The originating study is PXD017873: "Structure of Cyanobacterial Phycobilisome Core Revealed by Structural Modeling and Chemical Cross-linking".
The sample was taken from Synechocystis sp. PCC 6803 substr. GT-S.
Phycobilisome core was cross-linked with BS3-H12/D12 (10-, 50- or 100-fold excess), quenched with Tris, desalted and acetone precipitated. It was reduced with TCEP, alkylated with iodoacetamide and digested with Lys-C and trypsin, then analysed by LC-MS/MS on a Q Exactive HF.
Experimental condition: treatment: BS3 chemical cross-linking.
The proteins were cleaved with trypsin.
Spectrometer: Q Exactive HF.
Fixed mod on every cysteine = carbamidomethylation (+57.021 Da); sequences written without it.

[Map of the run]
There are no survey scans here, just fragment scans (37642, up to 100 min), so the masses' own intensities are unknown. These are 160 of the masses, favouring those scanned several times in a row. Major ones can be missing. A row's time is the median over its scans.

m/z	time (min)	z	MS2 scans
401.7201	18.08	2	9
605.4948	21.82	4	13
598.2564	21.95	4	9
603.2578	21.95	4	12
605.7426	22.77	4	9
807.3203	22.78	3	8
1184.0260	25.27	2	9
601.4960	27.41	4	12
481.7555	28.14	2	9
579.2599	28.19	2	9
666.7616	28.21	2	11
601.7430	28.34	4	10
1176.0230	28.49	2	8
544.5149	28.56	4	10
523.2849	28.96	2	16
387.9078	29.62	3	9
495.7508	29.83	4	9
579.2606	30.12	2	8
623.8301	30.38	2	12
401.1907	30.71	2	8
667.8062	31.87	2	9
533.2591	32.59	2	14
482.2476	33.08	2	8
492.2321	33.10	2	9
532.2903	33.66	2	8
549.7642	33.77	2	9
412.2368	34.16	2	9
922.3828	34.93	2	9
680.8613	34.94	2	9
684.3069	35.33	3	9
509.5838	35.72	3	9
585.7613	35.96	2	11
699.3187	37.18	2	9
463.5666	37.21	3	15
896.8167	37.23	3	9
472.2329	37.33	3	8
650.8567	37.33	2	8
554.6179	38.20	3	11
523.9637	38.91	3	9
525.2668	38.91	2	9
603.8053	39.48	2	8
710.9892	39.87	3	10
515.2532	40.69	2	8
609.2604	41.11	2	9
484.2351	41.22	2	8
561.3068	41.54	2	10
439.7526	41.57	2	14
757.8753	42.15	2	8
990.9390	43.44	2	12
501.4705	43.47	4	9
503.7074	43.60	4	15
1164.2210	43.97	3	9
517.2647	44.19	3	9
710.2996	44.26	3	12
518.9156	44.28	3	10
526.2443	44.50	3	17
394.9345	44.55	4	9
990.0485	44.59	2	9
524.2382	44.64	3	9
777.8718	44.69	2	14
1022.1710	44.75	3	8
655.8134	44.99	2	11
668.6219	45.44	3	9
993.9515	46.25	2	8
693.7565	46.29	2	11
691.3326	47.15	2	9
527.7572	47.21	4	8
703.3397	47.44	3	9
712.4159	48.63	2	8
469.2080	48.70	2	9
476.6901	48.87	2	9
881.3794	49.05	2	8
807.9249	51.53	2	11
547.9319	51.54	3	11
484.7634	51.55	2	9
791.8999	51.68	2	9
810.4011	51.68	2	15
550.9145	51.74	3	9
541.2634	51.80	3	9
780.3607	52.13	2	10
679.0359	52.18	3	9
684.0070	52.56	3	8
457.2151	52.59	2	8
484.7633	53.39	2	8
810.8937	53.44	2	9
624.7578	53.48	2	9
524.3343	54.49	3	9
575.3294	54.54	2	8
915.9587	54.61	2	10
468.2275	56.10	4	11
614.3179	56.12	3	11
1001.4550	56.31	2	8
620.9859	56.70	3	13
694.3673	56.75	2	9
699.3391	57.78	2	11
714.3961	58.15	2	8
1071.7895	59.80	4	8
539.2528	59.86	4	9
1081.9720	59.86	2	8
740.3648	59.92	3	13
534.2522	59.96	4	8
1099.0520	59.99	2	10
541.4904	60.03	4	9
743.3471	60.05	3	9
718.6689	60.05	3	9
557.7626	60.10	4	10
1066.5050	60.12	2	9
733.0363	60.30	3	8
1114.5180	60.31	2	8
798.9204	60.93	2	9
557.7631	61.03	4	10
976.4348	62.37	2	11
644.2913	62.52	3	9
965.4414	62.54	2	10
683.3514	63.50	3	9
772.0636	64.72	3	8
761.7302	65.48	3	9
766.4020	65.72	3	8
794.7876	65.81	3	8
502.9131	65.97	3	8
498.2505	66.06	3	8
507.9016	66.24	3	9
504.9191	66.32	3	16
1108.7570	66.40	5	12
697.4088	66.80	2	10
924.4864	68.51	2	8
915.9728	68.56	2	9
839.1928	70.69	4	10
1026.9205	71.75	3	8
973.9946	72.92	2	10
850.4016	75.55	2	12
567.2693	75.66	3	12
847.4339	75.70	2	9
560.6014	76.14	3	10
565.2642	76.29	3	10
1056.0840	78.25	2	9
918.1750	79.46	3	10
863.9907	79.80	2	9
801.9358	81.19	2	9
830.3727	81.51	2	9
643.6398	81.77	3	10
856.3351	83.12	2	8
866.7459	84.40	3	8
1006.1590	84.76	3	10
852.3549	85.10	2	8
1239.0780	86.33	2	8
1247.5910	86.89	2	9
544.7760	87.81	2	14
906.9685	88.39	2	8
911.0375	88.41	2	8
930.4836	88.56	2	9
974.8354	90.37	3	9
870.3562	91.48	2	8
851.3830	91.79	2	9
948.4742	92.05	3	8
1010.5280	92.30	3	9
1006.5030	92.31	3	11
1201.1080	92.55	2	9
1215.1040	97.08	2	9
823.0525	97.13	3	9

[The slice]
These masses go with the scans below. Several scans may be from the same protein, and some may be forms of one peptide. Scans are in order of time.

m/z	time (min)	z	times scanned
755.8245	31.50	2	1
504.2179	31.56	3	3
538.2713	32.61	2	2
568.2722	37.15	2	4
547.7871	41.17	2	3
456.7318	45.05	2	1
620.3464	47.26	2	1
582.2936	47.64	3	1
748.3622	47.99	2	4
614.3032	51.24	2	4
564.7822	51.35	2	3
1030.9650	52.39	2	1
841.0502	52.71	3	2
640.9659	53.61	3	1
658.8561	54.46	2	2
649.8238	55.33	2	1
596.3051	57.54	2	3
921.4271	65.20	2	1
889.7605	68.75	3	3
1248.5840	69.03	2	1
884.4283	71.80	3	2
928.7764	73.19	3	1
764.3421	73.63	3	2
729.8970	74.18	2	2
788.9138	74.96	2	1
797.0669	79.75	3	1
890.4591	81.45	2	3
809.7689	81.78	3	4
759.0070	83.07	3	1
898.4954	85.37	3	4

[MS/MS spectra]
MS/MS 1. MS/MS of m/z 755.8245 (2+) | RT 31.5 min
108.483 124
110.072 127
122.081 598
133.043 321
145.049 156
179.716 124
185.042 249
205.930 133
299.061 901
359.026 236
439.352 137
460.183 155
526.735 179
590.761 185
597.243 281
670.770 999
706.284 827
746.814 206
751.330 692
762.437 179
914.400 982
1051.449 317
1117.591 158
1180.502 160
Explained peaks:
immonium H: 110.072
immonium C(cam): 133.043
b4: 460.183
y9++: 590.761
b5: 597.243
y10++: 670.770
y11++: 706.284
precursor-H2O++: 746.814
y6: 751.330
y7: 914.400
y8: 1051.449
y9: 1180.502
Best match: VACEHYEENFGR
Reliability: 99%

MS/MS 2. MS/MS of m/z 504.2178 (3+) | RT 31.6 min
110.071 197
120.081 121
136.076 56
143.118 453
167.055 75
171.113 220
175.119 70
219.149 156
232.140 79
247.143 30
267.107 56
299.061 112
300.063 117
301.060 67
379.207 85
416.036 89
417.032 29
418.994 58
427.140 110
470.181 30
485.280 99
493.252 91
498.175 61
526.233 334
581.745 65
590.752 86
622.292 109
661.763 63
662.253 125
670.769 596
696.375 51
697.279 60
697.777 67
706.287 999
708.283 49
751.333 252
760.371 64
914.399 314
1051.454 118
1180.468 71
The same neutral mass as scan 1, at another charge and at about the same time. Recurring here: scan 1's y6, y7, y8, y9++, y10++ and y11++.
Explained peaks:
immonium H: 110.071
immonium F: 120.081
immonium Y: 136.076
a2: 143.118
b2: 171.113
y1: 175.119
y2: 232.140
int EH: 267.107
y3: 379.207
int CEH: 427.140
y4: 493.252
int ACEH: 498.175
y8++: 526.233
y9-H2O++: 581.745
y9++: 590.752
y5: 622.292
y10-H2O++: 661.763
y10-NH3++: 662.253
y10++: 670.769
y11-H2O++: 697.279
y11-NH3++: 697.777
y11++: 706.287
y6: 751.333
y7: 914.399
y8: 1051.454
Best match: VACEHYEENFGR
Reliability: 99%

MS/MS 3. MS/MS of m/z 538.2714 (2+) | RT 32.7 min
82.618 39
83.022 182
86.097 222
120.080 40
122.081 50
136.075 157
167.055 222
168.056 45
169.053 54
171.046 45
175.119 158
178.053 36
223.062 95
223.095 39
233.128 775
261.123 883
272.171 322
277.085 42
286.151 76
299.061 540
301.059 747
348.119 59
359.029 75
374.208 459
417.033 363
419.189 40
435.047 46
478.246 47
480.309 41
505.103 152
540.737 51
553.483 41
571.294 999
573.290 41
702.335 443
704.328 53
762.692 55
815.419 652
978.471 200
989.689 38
Explained peaks:
immonium L/I: 86.097
immonium Y: 136.075
y1: 175.119
a2: 233.128
b2: 261.123
y5++: 286.151
b3: 374.208
y5: 571.294
y6: 702.335
y7: 815.419
Best match: PYIMPNGQR
Reliability: 99%

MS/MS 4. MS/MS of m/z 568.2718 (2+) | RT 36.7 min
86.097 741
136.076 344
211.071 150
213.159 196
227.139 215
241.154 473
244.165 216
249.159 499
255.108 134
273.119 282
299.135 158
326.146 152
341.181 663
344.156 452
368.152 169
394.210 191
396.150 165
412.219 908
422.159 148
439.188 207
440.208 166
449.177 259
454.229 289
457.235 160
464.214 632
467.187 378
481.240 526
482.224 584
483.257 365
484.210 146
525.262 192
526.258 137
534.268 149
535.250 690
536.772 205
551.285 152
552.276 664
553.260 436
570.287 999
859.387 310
Explained peaks:
immonium L/I: 86.097
immonium Y: 136.076
y2-NH3: 227.139
y2: 244.165
a2: 249.159
int YEE: 422.159
b4: 535.250
y7: 859.387
Best match: LYEEMPEPK
Reliability: 90%

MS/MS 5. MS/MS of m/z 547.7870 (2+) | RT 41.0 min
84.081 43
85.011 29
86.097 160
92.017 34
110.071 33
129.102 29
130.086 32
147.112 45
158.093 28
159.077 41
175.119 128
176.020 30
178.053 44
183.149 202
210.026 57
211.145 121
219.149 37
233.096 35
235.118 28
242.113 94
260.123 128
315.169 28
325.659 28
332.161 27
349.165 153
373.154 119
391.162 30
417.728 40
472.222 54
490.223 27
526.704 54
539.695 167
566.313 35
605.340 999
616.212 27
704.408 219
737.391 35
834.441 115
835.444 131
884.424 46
Explained peaks:
y1-NH3: 158.093
b2: 159.077
y1: 175.119
int TM: 233.096
b3-H2O: 242.113
b3: 260.123
int TMV: 332.161
b4-H2O: 373.154
b4: 391.162
b5-H2O: 472.222
b5: 490.223
y5: 605.340
y6: 704.408
y7: 835.444
Best match: TGTMVPYAVR
Reliability: 99%

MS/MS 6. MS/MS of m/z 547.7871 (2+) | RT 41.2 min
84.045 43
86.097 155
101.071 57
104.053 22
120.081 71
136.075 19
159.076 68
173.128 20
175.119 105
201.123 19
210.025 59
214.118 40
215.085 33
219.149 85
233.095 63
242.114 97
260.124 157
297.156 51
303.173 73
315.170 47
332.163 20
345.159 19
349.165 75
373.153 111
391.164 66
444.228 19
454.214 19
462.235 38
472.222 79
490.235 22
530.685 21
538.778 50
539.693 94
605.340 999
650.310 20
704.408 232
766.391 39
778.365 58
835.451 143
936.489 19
Same precursor as scan 5 and at about the same time. Recurring here: scan 5's b2, b3, b4, b5, y1, y5, y6 and y7.
Explained peaks:
immonium M: 104.053
immonium Y: 136.075
b2: 159.076
y1: 175.119
int TM-H2O: 215.085
int TM: 233.095
b3-H2O: 242.114
b3: 260.124
y5++: 303.173
int TMV: 332.163
b4-H2O: 373.153
b4: 391.164
a5: 462.235
b5-H2O: 472.222
b5: 490.235
precursor-H2O++: 538.778
y5: 605.340
y6: 704.408
y7: 835.451
y8: 936.489
Best match: TGTMVPYAVR
Reliability: 99%

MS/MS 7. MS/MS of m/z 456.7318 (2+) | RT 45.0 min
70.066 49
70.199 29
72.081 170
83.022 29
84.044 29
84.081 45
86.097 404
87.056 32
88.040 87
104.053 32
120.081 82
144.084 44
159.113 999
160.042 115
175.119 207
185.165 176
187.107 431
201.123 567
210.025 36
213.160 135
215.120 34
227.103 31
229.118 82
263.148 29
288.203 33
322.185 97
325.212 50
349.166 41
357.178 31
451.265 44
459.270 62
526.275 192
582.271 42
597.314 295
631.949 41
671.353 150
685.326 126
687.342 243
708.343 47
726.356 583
Explained peaks:
immonium V: 72.081
immonium E-H2O: 84.044
immonium F: 120.081
a2: 159.113
y1: 175.119
b2: 187.107
int VE-CO: 201.123
int VE: 229.118
y2: 322.185
int VEAG: 357.178
y4: 526.275
y5: 597.314
y6-H2O: 708.343
y6: 726.356
Best match: SVEAGFFR
Reliability: 99%

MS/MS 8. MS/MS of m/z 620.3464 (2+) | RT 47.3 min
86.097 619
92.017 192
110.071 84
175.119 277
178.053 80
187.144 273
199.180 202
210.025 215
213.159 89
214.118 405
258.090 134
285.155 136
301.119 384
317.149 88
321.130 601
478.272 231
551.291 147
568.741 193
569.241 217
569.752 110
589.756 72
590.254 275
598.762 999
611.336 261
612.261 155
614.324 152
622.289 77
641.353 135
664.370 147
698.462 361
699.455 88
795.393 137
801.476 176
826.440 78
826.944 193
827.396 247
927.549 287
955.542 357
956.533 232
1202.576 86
Explained peaks:
immonium L/I: 86.097
y1: 175.119
b2: 214.118
b3: 285.155
y8++: 478.272
precursor-H2O++: 611.336
y6: 698.462
y8: 955.542
Best match: VNAPCPVLLTR
Reliability: 65%
Also possible: something else - 35%

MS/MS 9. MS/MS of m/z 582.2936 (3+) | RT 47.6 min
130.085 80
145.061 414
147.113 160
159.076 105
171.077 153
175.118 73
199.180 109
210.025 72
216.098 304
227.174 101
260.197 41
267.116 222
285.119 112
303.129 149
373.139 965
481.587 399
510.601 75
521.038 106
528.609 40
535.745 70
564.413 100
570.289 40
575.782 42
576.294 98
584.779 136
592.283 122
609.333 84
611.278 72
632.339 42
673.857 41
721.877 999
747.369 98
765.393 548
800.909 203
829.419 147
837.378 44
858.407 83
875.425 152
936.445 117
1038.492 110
Explained peaks:
y1-NH3: 130.085
b2: 145.061
y1: 147.113
int AS: 159.076
int LI-CO: 199.180
b3: 216.098
int LI: 227.174
y2: 260.197
b4-H2O: 285.119
b4: 303.129
y13+++: 510.601
precursor-H2O+++: 576.294
y12++: 721.877
y13++: 765.393
y14++: 800.909
y15++: 829.419
Best match: SGASPENSDRLEELIK
Reliability: 90%

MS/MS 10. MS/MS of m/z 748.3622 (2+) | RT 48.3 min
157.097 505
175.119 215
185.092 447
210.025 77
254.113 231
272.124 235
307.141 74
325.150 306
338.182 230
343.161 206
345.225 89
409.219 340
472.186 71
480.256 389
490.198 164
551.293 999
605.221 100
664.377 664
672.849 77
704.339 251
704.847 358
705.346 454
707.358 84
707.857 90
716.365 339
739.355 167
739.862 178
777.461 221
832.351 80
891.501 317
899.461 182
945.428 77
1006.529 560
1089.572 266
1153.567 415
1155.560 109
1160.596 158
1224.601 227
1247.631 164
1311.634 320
Explained peaks: no assignments
Best match: no confident match

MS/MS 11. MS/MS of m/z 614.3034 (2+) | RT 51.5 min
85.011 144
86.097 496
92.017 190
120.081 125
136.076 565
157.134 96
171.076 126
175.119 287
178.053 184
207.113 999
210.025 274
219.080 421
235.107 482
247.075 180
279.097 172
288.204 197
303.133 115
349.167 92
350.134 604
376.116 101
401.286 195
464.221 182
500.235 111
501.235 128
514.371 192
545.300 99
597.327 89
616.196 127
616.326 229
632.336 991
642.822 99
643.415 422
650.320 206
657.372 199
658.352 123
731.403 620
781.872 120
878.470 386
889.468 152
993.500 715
Explained peaks:
immonium L/I: 86.097
immonium F: 120.081
immonium Y: 136.076
y1: 175.119
a2: 207.113
b2: 235.107
int YD: 279.097
y2: 288.204
b3: 350.134
y4: 545.300
y5: 632.336
y6: 731.403
y7: 878.470
y8: 993.500
Best match: AYDFVSQELR
Reliability: 99%

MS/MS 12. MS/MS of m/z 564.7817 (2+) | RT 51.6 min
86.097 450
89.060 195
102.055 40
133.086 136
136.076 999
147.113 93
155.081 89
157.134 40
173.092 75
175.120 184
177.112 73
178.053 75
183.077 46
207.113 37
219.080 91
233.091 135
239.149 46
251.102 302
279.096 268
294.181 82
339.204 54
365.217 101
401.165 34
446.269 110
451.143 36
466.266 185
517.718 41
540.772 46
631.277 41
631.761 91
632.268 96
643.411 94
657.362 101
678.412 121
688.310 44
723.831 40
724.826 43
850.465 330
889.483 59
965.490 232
Explained peaks:
immonium L/I: 86.097
immonium Y: 136.076
y1: 147.113
int TA-H2O: 155.081
int TA: 173.092
a2: 251.102
b2: 279.096
y2: 294.181
y3: 365.217
int DGDL: 401.165
b4: 451.143
y4: 466.266
y6: 678.412
y8: 850.465
y9: 965.490
Best match: YDGDLVTAFK
Reliability: 99%

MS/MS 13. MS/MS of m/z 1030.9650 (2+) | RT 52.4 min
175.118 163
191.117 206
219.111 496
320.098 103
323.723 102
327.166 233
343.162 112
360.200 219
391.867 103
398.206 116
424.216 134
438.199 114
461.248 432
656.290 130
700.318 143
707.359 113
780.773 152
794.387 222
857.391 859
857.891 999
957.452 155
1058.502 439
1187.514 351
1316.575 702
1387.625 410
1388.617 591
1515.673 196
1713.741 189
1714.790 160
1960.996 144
Explained peaks:
y1: 175.118
a2: 191.117
b2: 219.111
int PTQ: 327.166
y3: 360.200
int PTQA: 398.206
y4: 461.248
int PTQAEE: 656.290
y6: 707.359
y7: 794.387
y15++: 857.391
y15++ 13C: 857.891
y8: 957.452
y9: 1058.502
y10: 1187.514
y11: 1316.575
y12: 1387.625
y12 13C: 1388.617
y13: 1515.673
y15: 1713.741
Best match: AFEPTQAEETYSM[+15.9949]VTANR
Reliability: 99%

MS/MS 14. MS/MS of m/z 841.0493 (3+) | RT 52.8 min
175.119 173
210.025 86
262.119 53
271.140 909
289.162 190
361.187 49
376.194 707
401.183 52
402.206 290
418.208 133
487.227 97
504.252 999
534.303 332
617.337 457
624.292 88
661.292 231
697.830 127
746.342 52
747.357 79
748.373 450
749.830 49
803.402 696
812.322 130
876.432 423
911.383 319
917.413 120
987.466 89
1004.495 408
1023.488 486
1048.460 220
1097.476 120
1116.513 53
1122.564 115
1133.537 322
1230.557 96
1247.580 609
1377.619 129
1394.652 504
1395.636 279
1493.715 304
Explained peaks:
y1: 175.119
y7++: 402.206
y4: 534.303
b13++: 749.830
y7: 803.402
b7: 812.322
b8: 911.383
y9: 1023.488
b9: 1097.476
y10: 1122.564
Best match: DHESSQQVWSSQVGYPGDPVYR
Reliability: 90%

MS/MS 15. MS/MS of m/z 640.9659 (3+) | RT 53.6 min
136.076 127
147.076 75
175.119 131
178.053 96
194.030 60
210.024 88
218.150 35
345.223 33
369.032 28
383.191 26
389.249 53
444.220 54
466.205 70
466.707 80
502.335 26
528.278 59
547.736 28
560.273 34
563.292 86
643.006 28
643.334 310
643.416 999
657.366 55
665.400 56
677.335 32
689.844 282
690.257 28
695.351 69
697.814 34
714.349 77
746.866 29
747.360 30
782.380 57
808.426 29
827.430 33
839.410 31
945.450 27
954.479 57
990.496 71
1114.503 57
Explained peaks:
immonium Y: 136.076
y2: 218.150
b8++: 466.205
b8++ 13C: 466.707
y4: 528.278
b9++: 547.736
b6: 690.257
y6: 714.349
y7: 827.430
y14++: 839.410
y8: 990.496
Best match: NEHN[+0.9840]GHLQYLADFYAK
Reliability: 80%
Also possible: something else - 20%

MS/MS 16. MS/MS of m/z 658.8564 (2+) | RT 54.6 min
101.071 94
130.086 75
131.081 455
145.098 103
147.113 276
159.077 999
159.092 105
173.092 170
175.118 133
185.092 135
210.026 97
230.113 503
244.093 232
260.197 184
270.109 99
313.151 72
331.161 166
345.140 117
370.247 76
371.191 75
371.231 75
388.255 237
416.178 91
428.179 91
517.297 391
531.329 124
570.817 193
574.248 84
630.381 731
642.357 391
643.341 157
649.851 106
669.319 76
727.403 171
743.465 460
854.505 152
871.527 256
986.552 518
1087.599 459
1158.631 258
Explained peaks:
immonium Q: 101.071
y1-NH3: 130.086
a2: 131.081
int AT-CO: 145.098
y1: 147.113
b2: 159.077
int AT: 173.092
b3: 230.113
int DQ: 244.093
y2: 260.197
b4-H2O: 313.151
b4: 331.161
int TDQ: 345.140
y3-H2O: 370.247
int LEQ: 371.191
y3-NH3: 371.231
y3: 388.255
int ATDQ: 416.178
b5-H2O: 428.179
y4: 517.297
y10-H2O++: 570.817
b6: 574.248
y5: 630.381
precursor-H2O++: 649.851
b7-H2O: 669.319
y6: 743.465
y7-NH3: 854.505
y7: 871.527
y8: 986.552
y9: 1087.599
y10: 1158.631
Best match: SAATDQILEQLK
Reliability: 99%

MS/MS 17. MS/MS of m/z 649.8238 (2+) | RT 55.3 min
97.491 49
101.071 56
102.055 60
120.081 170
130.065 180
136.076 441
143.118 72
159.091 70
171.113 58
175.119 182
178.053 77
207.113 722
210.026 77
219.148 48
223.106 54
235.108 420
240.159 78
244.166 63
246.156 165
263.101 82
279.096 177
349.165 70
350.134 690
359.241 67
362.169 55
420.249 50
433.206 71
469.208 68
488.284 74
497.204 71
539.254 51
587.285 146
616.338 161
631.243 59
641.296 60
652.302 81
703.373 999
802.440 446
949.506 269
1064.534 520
Compared with scan 11, the neutral mass is about 71.04 Da heavier. Recurring here: that scan's b2 and b3. Moved by the same mass: that scan's y1 to 246.156 (y2 here), y2 to 359.241 (y3 here), y4 to 616.338 (y5 here), y5 to 703.373 (y6 here), y6 to 802.440 (y7 here).
Explained peaks:
immonium Q: 101.071
immonium E: 102.055
immonium F: 120.081
immonium Y: 136.076
a2: 207.113
b2: 235.108
y2: 246.156
int DF: 263.101
int YD: 279.096
b3: 350.134
y3: 359.241
int DFV: 362.169
a4: 469.208
y4: 488.284
b4: 497.204
y5: 616.338
y6: 703.373
y7: 802.440
y8: 949.506
y9: 1064.534
Best match: AYDFVSQELRA
Reliability: 99%

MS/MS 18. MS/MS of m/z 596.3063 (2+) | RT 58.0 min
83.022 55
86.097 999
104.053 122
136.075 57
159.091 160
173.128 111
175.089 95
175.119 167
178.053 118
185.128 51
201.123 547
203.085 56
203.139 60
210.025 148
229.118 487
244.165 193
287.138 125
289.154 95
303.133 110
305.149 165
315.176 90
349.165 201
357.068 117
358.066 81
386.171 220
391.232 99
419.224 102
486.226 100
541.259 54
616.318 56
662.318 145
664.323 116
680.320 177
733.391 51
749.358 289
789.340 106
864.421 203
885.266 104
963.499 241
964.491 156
Explained peaks:
immonium L/I: 86.097
immonium M: 104.053
a2: 201.123
b2: 229.118
y2: 244.165
y3: 391.232
y6: 733.391
y7: 864.421
y8: 963.499
Best match: VEVMDNIFPK
Reliability: 99%

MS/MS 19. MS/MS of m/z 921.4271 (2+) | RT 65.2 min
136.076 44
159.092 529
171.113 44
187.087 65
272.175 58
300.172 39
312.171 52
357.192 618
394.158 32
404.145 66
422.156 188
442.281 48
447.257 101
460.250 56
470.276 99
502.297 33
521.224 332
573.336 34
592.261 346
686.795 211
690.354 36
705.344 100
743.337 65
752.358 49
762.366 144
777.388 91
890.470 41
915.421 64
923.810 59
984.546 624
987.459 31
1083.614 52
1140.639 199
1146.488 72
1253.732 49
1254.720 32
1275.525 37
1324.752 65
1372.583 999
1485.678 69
Explained peaks:
immonium Y: 136.076
immonium W: 159.092
b2: 171.113
int IW-CO: 272.175
int IW: 300.172
b3: 357.192
a4: 442.281
y4: 460.250
b4: 470.276
y11++: 686.795
y12++: 743.337
y6: 752.358
y7: 915.421
y9: 1146.488
y10: 1275.525
y11: 1372.583
y12: 1485.678
Best match: GIWLPECAYYEGVER
Reliability: 99%

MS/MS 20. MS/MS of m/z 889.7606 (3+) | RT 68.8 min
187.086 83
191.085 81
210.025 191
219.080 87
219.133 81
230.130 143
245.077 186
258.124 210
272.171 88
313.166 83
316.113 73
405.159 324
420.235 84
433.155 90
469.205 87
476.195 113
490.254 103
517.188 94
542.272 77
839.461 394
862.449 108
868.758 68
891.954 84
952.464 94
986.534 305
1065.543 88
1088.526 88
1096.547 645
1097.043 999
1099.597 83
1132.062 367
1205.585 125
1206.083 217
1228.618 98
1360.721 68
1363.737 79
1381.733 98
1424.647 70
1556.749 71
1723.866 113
Explained peaks:
int M[+15.9949]A-CO: 191.085
int M[+15.9949]A: 219.080
a2: 230.130
b2: 258.124
y2: 272.171
b3: 405.159
y7++: 420.235
int PQDQ: 469.205
b4: 476.195
y7: 839.461
y14++: 862.449
y8: 986.534
y18++: 1096.547
y18++ 13C: 1097.043
y9: 1099.597
y19++: 1132.062
y20++: 1205.585
y20++ 13C: 1206.083
y11: 1360.721
y14: 1723.866
Best match: AWM[+15.9949]APQDQPHENFIFPEEVLPR
Reliability: 90%

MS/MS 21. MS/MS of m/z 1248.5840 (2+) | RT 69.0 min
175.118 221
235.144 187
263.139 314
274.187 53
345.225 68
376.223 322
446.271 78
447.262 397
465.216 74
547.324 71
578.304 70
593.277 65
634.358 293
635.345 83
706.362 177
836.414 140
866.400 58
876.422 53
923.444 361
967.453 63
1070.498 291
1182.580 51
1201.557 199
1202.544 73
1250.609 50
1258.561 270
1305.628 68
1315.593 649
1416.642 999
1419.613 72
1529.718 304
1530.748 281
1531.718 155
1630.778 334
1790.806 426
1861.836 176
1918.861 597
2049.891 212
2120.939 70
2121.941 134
Explained peaks:
y1: 175.118
a2: 235.144
b2: 263.139
y2: 274.187
y3: 345.225
b3: 376.223
y4: 446.271
b4: 447.262
y5: 547.324
b5: 578.304
y6: 634.358
b7: 706.362
y8: 836.414
b8: 866.400
y9: 923.444
b9: 967.453
y10: 1070.498
y11: 1201.557
y12: 1258.561
y13: 1315.593
y14: 1416.642
y15: 1529.718
y16: 1630.778
y17: 1790.806
y18: 1861.836
y19: 1918.861
y20: 2049.891
y21: 2120.939
y21 13C: 2121.941
Best match: YVIAMGACTITGGMFSSDSTTAVR
Reliability: 99%

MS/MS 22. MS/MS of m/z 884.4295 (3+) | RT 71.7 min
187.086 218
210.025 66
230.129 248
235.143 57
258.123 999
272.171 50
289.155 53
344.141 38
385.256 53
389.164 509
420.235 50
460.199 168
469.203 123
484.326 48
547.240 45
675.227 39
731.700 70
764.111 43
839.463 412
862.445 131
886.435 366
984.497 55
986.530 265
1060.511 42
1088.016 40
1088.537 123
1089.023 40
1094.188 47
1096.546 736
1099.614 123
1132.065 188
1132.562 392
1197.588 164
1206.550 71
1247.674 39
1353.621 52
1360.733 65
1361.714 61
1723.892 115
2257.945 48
Compared with scan 20, this peptide measures about 15.99 Da lighter. Recurring here: that scan's y7++, y8, y9, y11, y14, y14++, y18++ and y19++. Shifted by that mass, divided by the ion's charge: that scan's b3 to 389.164, b4 to 460.199, y20++ to 1197.588.
Explained peaks:
a2: 230.129
b2: 258.123
y2: 272.171
y3: 385.256
b3: 389.164
y7++: 420.235
b4: 460.199
int PQDQ: 469.203
y4: 484.326
y7: 839.463
y14++: 862.445
y8: 986.530
y18-NH3++: 1088.016
y18++: 1096.546
y9: 1099.614
y19++: 1132.065
y19++ 13C: 1132.562
y20++: 1197.588
y11: 1360.733
y14: 1723.892
Best match: AWMAPQDQPHENFIFPEEVLPR
Reliability: 99%

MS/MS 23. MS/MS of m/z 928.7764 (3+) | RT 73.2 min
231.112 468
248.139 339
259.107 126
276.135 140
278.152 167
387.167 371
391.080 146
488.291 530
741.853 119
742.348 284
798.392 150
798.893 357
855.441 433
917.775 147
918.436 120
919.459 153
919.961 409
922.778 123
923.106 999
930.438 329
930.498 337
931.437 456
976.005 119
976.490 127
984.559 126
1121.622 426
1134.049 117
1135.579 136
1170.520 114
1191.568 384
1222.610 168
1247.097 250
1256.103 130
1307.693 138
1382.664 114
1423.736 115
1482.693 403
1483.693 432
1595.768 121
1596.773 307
Explained peaks:
a2: 248.139
b2-NH3: 259.107
b2: 276.135
y2: 278.152
b3-NH3: 387.167
y4: 488.291
y13++: 741.853
y14++: 798.392
y7: 855.441
y16++: 919.459
precursor-H2O+++: 922.778
precursor-NH3+++: 923.106
y17++: 976.005
y13: 1482.693
y13 13C: 1483.693
y14: 1595.768
Best match: QFQDSNNLEIITCGATHGYFPLMK
Reliability: 90%

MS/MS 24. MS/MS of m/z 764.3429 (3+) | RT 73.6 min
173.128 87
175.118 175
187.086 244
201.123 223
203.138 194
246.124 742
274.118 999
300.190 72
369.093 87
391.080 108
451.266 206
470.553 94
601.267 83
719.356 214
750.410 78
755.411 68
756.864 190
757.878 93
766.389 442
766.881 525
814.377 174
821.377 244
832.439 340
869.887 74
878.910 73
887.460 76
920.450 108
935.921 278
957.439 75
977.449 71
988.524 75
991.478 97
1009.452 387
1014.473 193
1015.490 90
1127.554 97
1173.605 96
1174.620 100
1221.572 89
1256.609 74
Explained peaks:
y1: 175.118
a2: 246.124
b2: 274.118
y3: 451.266
y6: 750.410
y12++: 756.864
y13++: 814.377
y14-NH3++: 869.887
y7: 887.460
y15++: 935.921
y16-CH4SO++: 977.449
y8: 988.524
y16++: 1009.452
Best match: SWFDQDTFEM[+15.9949]THLADYLR
Reliability: 99%

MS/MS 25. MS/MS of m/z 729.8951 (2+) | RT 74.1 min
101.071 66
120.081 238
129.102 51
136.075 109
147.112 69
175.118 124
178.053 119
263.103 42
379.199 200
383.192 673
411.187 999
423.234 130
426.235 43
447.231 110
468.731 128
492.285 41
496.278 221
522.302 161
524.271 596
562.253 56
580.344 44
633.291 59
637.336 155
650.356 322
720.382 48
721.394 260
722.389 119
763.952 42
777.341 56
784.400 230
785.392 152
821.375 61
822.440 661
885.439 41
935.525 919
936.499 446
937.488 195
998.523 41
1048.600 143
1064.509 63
Explained peaks:
immonium Q: 101.071
y1-H2O: 129.102
y1: 147.112
y3: 379.199
a4: 383.192
b4: 411.187
y4: 492.285
a5: 496.278
b5: 524.271
y6: 650.356
b7-H2O: 720.382
y7: 721.394
y8: 822.440
y9: 935.525
y10: 1048.600
Best match: [-17.0265]-QADLIITAGTITMK
Reliability: 99%

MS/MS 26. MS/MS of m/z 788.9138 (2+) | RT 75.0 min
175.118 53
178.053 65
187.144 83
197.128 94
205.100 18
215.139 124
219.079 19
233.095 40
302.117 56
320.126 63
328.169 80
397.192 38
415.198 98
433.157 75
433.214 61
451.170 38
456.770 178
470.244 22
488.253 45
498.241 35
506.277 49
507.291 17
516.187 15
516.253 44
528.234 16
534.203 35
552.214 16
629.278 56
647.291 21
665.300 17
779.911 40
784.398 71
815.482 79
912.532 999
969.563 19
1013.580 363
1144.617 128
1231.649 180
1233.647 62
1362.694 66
Explained peaks:
y1: 175.118
a2: 187.144
b2-H2O: 197.128
int TM-CO: 205.100
b2: 215.139
int MS: 219.079
int TM: 233.095
int TMS-H2O: 302.117
int TMS: 320.126
b3-H2O: 328.169
b4-H2O: 415.198
b4: 433.214
int TMSM: 451.170
y8++: 456.770
y4: 506.277
y9++: 507.291
b6-H2O: 647.291
b6: 665.300
precursor-H2O++: 779.911
y7: 815.482
y8: 912.532
y9: 1013.580
y10: 1144.617
y11: 1231.649
y12: 1362.694
Best match: ITMSMTPPLVSMLR
Reliability: 99%

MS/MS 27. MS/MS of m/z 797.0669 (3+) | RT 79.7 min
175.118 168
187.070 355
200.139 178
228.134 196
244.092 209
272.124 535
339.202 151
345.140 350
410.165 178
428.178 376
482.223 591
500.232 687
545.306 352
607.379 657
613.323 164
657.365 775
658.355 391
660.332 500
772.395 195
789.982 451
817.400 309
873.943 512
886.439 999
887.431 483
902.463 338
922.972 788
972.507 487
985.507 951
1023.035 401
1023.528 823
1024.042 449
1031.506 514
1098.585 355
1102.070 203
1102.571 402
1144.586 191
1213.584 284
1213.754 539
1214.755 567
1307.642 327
Explained peaks:
y1: 175.118
b2: 187.070
b3: 244.092
b4: 345.140
b5-H2O: 428.178
y5: 545.306
y6: 660.332
y8: 902.463
y16++: 922.972
y17++: 972.507
y18++: 1023.035
y18++ 13C: 1023.528
y9: 1031.506
y20++: 1102.070
y20++ 13C: 1102.571
y10: 1144.586
y11: 1307.642
Best match: DAGTTVVITSHYLEEIDALADR
Reliability: 99%

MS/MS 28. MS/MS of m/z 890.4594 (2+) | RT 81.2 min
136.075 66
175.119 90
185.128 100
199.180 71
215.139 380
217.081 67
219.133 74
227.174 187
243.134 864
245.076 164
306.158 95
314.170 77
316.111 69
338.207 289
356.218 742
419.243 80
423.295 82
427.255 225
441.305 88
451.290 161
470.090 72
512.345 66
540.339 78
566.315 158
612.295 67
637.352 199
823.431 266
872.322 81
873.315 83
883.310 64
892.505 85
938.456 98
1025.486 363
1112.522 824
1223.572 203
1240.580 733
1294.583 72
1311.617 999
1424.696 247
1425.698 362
Explained peaks:
y1: 175.119
int LA: 185.128
int LL-CO: 199.180
a2: 215.139
int LL: 227.174
b2: 243.134
y2: 306.158
b3-H2O: 338.207
b3: 356.218
y3: 419.243
b4-H2O: 451.290
a5: 512.345
b5: 540.339
y4: 566.315
y5: 637.352
y6: 823.431
y7: 938.456
y8: 1025.486
y9: 1112.522
y10: 1240.580
y11-NH3: 1294.583
y11: 1311.617
y12: 1424.696
y12 13C: 1425.698
Best match: ELLLAQSSDWAFIMR
Reliability: 99%

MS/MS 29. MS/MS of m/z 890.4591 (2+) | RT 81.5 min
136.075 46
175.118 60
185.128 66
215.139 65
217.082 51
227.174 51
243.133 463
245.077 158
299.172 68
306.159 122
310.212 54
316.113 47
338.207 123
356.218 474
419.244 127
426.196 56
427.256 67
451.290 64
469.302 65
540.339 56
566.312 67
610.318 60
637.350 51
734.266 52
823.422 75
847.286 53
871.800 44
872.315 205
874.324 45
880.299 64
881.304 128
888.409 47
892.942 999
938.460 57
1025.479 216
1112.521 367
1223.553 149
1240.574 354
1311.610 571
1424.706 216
Same precursor as scan 28 and at about the same time. Recurring here: scan 28's y5, y6, y7, y8, y9, y10, y11 and y12.
Explained peaks:
y1: 175.118
int LA: 185.128
a2: 215.139
int LL: 227.174
b2: 243.133
y2: 306.159
b3-H2O: 338.207
b3: 356.218
y3: 419.244
b4-H2O: 451.290
b4: 469.302
b5: 540.339
y4: 566.312
y5: 637.350
y6: 823.422
y7: 938.460
y8: 1025.479
y9: 1112.521
y10-NH3: 1223.553
y10: 1240.574
y11: 1311.610
y12: 1424.706
Best match: ELLLAQSSDWAFIMR
Reliability: 99%

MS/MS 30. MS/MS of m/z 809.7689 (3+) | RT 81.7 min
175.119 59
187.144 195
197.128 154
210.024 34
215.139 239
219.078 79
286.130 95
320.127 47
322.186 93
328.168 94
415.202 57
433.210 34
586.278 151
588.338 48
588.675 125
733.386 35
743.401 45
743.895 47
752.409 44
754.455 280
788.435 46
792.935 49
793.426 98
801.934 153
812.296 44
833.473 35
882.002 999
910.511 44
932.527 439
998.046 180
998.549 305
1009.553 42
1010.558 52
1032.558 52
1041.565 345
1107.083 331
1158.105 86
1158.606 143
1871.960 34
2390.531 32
Compared with scan 26, this peptide measures about 850.47 Da heavier. Shared peaks include that scan's b2, b4 and y1. Moved by the same mass, divided by the ion's charge: that scan's y8++ to 882.002 (y15++ here), y9++ to 932.527 (y16++ here).
Explained peaks:
y1: 175.119
a2: 187.144
b2-H2O: 197.128
b2: 215.139
int MS: 219.078
int TMS: 320.127
b3-H2O: 328.168
b4-H2O: 415.202
b4: 433.210
y6: 754.455
y14++: 833.473
y15++: 882.002
y16++: 932.527
y17++: 998.046
y17++ 13C: 998.549
y18-H2O++: 1032.558
y18++: 1041.565
y19++: 1107.083
Best match: ITMSMTPPLVSMLRDPLLQQR
Reliability: 90%

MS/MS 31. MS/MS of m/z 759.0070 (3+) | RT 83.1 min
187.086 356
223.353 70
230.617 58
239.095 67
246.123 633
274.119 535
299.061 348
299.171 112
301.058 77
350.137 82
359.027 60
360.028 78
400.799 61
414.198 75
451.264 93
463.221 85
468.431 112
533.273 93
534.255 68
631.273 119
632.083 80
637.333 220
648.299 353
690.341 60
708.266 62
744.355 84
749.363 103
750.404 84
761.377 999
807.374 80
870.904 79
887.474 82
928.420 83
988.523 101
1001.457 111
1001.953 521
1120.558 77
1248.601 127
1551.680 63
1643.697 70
Against scan 24, this peptide measures about 16.01 Da lighter. Shared peaks include that scan's b2, y3, y6, y7 and y8. Moved by the same mass, divided by the ion's charge: scan 24's y16++ to 1001.457.
Explained peaks:
a2: 246.123
b2: 274.119
int ADY: 350.137
y3: 451.264
int LADY: 463.221
y5: 637.333
y6: 750.404
y7: 887.474
y8: 988.523
y16++: 1001.457
y10: 1248.601
Best match: SWFDQDTFEMTHLADYLR
Reliability: 90%

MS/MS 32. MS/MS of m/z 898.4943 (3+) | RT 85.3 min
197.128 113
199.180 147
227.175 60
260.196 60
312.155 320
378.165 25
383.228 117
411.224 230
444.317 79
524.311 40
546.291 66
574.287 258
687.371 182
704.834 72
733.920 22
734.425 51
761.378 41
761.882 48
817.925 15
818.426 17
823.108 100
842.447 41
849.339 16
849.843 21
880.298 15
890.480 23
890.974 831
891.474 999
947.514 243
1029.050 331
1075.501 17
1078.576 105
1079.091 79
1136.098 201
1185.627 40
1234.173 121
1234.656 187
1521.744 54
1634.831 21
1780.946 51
Explained peaks:
int PV: 197.128
a2: 199.180
b2: 227.175
y2: 260.196
int PVD: 312.155
int DVY: 378.165
int PVDV: 411.224
y4: 444.317
int PVDVY: 574.287
int PVDVYI: 687.371
y13++: 733.920
y22+++: 823.108
y15++: 842.447
y16++: 890.974
y16++ 13C: 891.474
y17++: 947.514
y18++: 1029.050
y19++: 1078.576
y20++: 1136.098
y21++: 1185.627
y16: 1780.946
Best match: LIPVDVYIPGCPPRPEAIFDAIIK
Reliability: 90%

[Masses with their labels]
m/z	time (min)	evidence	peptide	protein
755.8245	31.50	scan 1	VACEHYEENFGR	Sll0735 protein (P74630)
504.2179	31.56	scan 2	VACEHYEENFGR	Sll0735 protein (P74630)
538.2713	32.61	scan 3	PYIMPNGQR	Sll0735 protein (P74630)
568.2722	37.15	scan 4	LYEEMPEPK	ndhK1
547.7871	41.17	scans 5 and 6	TGTMVPYAVR	Sll0735 protein (P74630)
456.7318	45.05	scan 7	SVEAGFFR	secD
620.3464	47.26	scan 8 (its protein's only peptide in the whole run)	VNAPCPVLLTR (uncertain)	Slr0244 protein (P72700), if the peptide is right (rests on one peptide)
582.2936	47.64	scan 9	SGASPENSDRLEELIK	secD
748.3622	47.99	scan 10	unassigned	-
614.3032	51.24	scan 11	AYDFVSQELR	psbD
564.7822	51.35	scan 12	YDGDLVTAFK	Sll0735 protein (P74630)
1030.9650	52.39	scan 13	AFEPTQAEETYSM[+15.9949]VTANR	psbD
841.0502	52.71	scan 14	DHESSQQVWSSQVGYPGDPVYR	Sll0735 protein (P74630)
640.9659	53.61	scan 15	NEHN[+0.9840]GHLQYLADFYAK (uncertain)	Sll0735 protein (P74630), if the peptide is right
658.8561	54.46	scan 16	SAATDQILEQLK	rplL
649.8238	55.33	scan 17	AYDFVSQELRA	psbD
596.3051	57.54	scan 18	VEVMDNIFPK	Sll0735 protein (P74630)
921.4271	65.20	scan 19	GIWLPECAYYEGVER	Sll0735 protein (P74630)
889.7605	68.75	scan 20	AWM[+15.9949]APQDQPHENFIFPEEVLPR	psbD
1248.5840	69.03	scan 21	YVIAMGACTITGGMFSSDSTTAVR	ndhK1
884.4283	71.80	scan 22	AWMAPQDQPHENFIFPEEVLPR	psbD
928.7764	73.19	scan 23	QFQDSNNLEIITCGATHGYFPLMK	Sll0735 protein (P74630)
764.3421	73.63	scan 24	SWFDQDTFEM[+15.9949]THLADYLR	Sll0735 protein (P74630)
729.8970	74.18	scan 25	[-17.0265]-QADLIITAGTITMK	ndhK1
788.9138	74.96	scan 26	ITMSMTPPLVSMLR	Sll0735 protein (P74630)
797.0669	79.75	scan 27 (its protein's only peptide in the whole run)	DAGTTVVITSHYLEEIDALADR	ABC transporter (Q55619) (rests on one peptide)
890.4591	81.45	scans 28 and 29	ELLLAQSSDWAFIMR	Sll0735 protein (P74630)
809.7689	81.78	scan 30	ITMSMTPPLVSMLRDPLLQQR	Sll0735 protein (P74630)
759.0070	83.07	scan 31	SWFDQDTFEMTHLADYLR	Sll0735 protein (P74630)
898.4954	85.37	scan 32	LIPVDVYIPGCPPRPEAIFDAIIK	ndhK1

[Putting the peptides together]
- Scans 1, 2, 3, 5, 6, 12, 14, 18, 19, 23, 24, 26, 28, 29, 30 and 31: 12 peptides of Sll0735 protein (sll0735, P74630). These scans cover residues 58-78, 124-157, 169-180, 184-198, 242-263, 280-288, 375-392, 458-482 and 511-520 of its 529 residues. Scan 15 may belong here too.
- Scans 4, 21, 25 and 32: 4 peptides of NAD(P)H-quinone oxidoreductase subunit K 1 (ndhK1, P19050). These scans cover residues 90-103, 111-143 and 148-171 of its 248 residues.
- Scans 7 and 9: 2 peptides of Protein translocase subunit SecD (secD, Q55610). These scans cover residues 142-157 and 384-391 of its 472 residues.
- Scans 11, 13, 17, 20 and 22: 4 peptides of Photosystem II D2 protein (psbD, P09192). These scans cover residues 234-251, 295-305 and 327-348 of its 352 residues.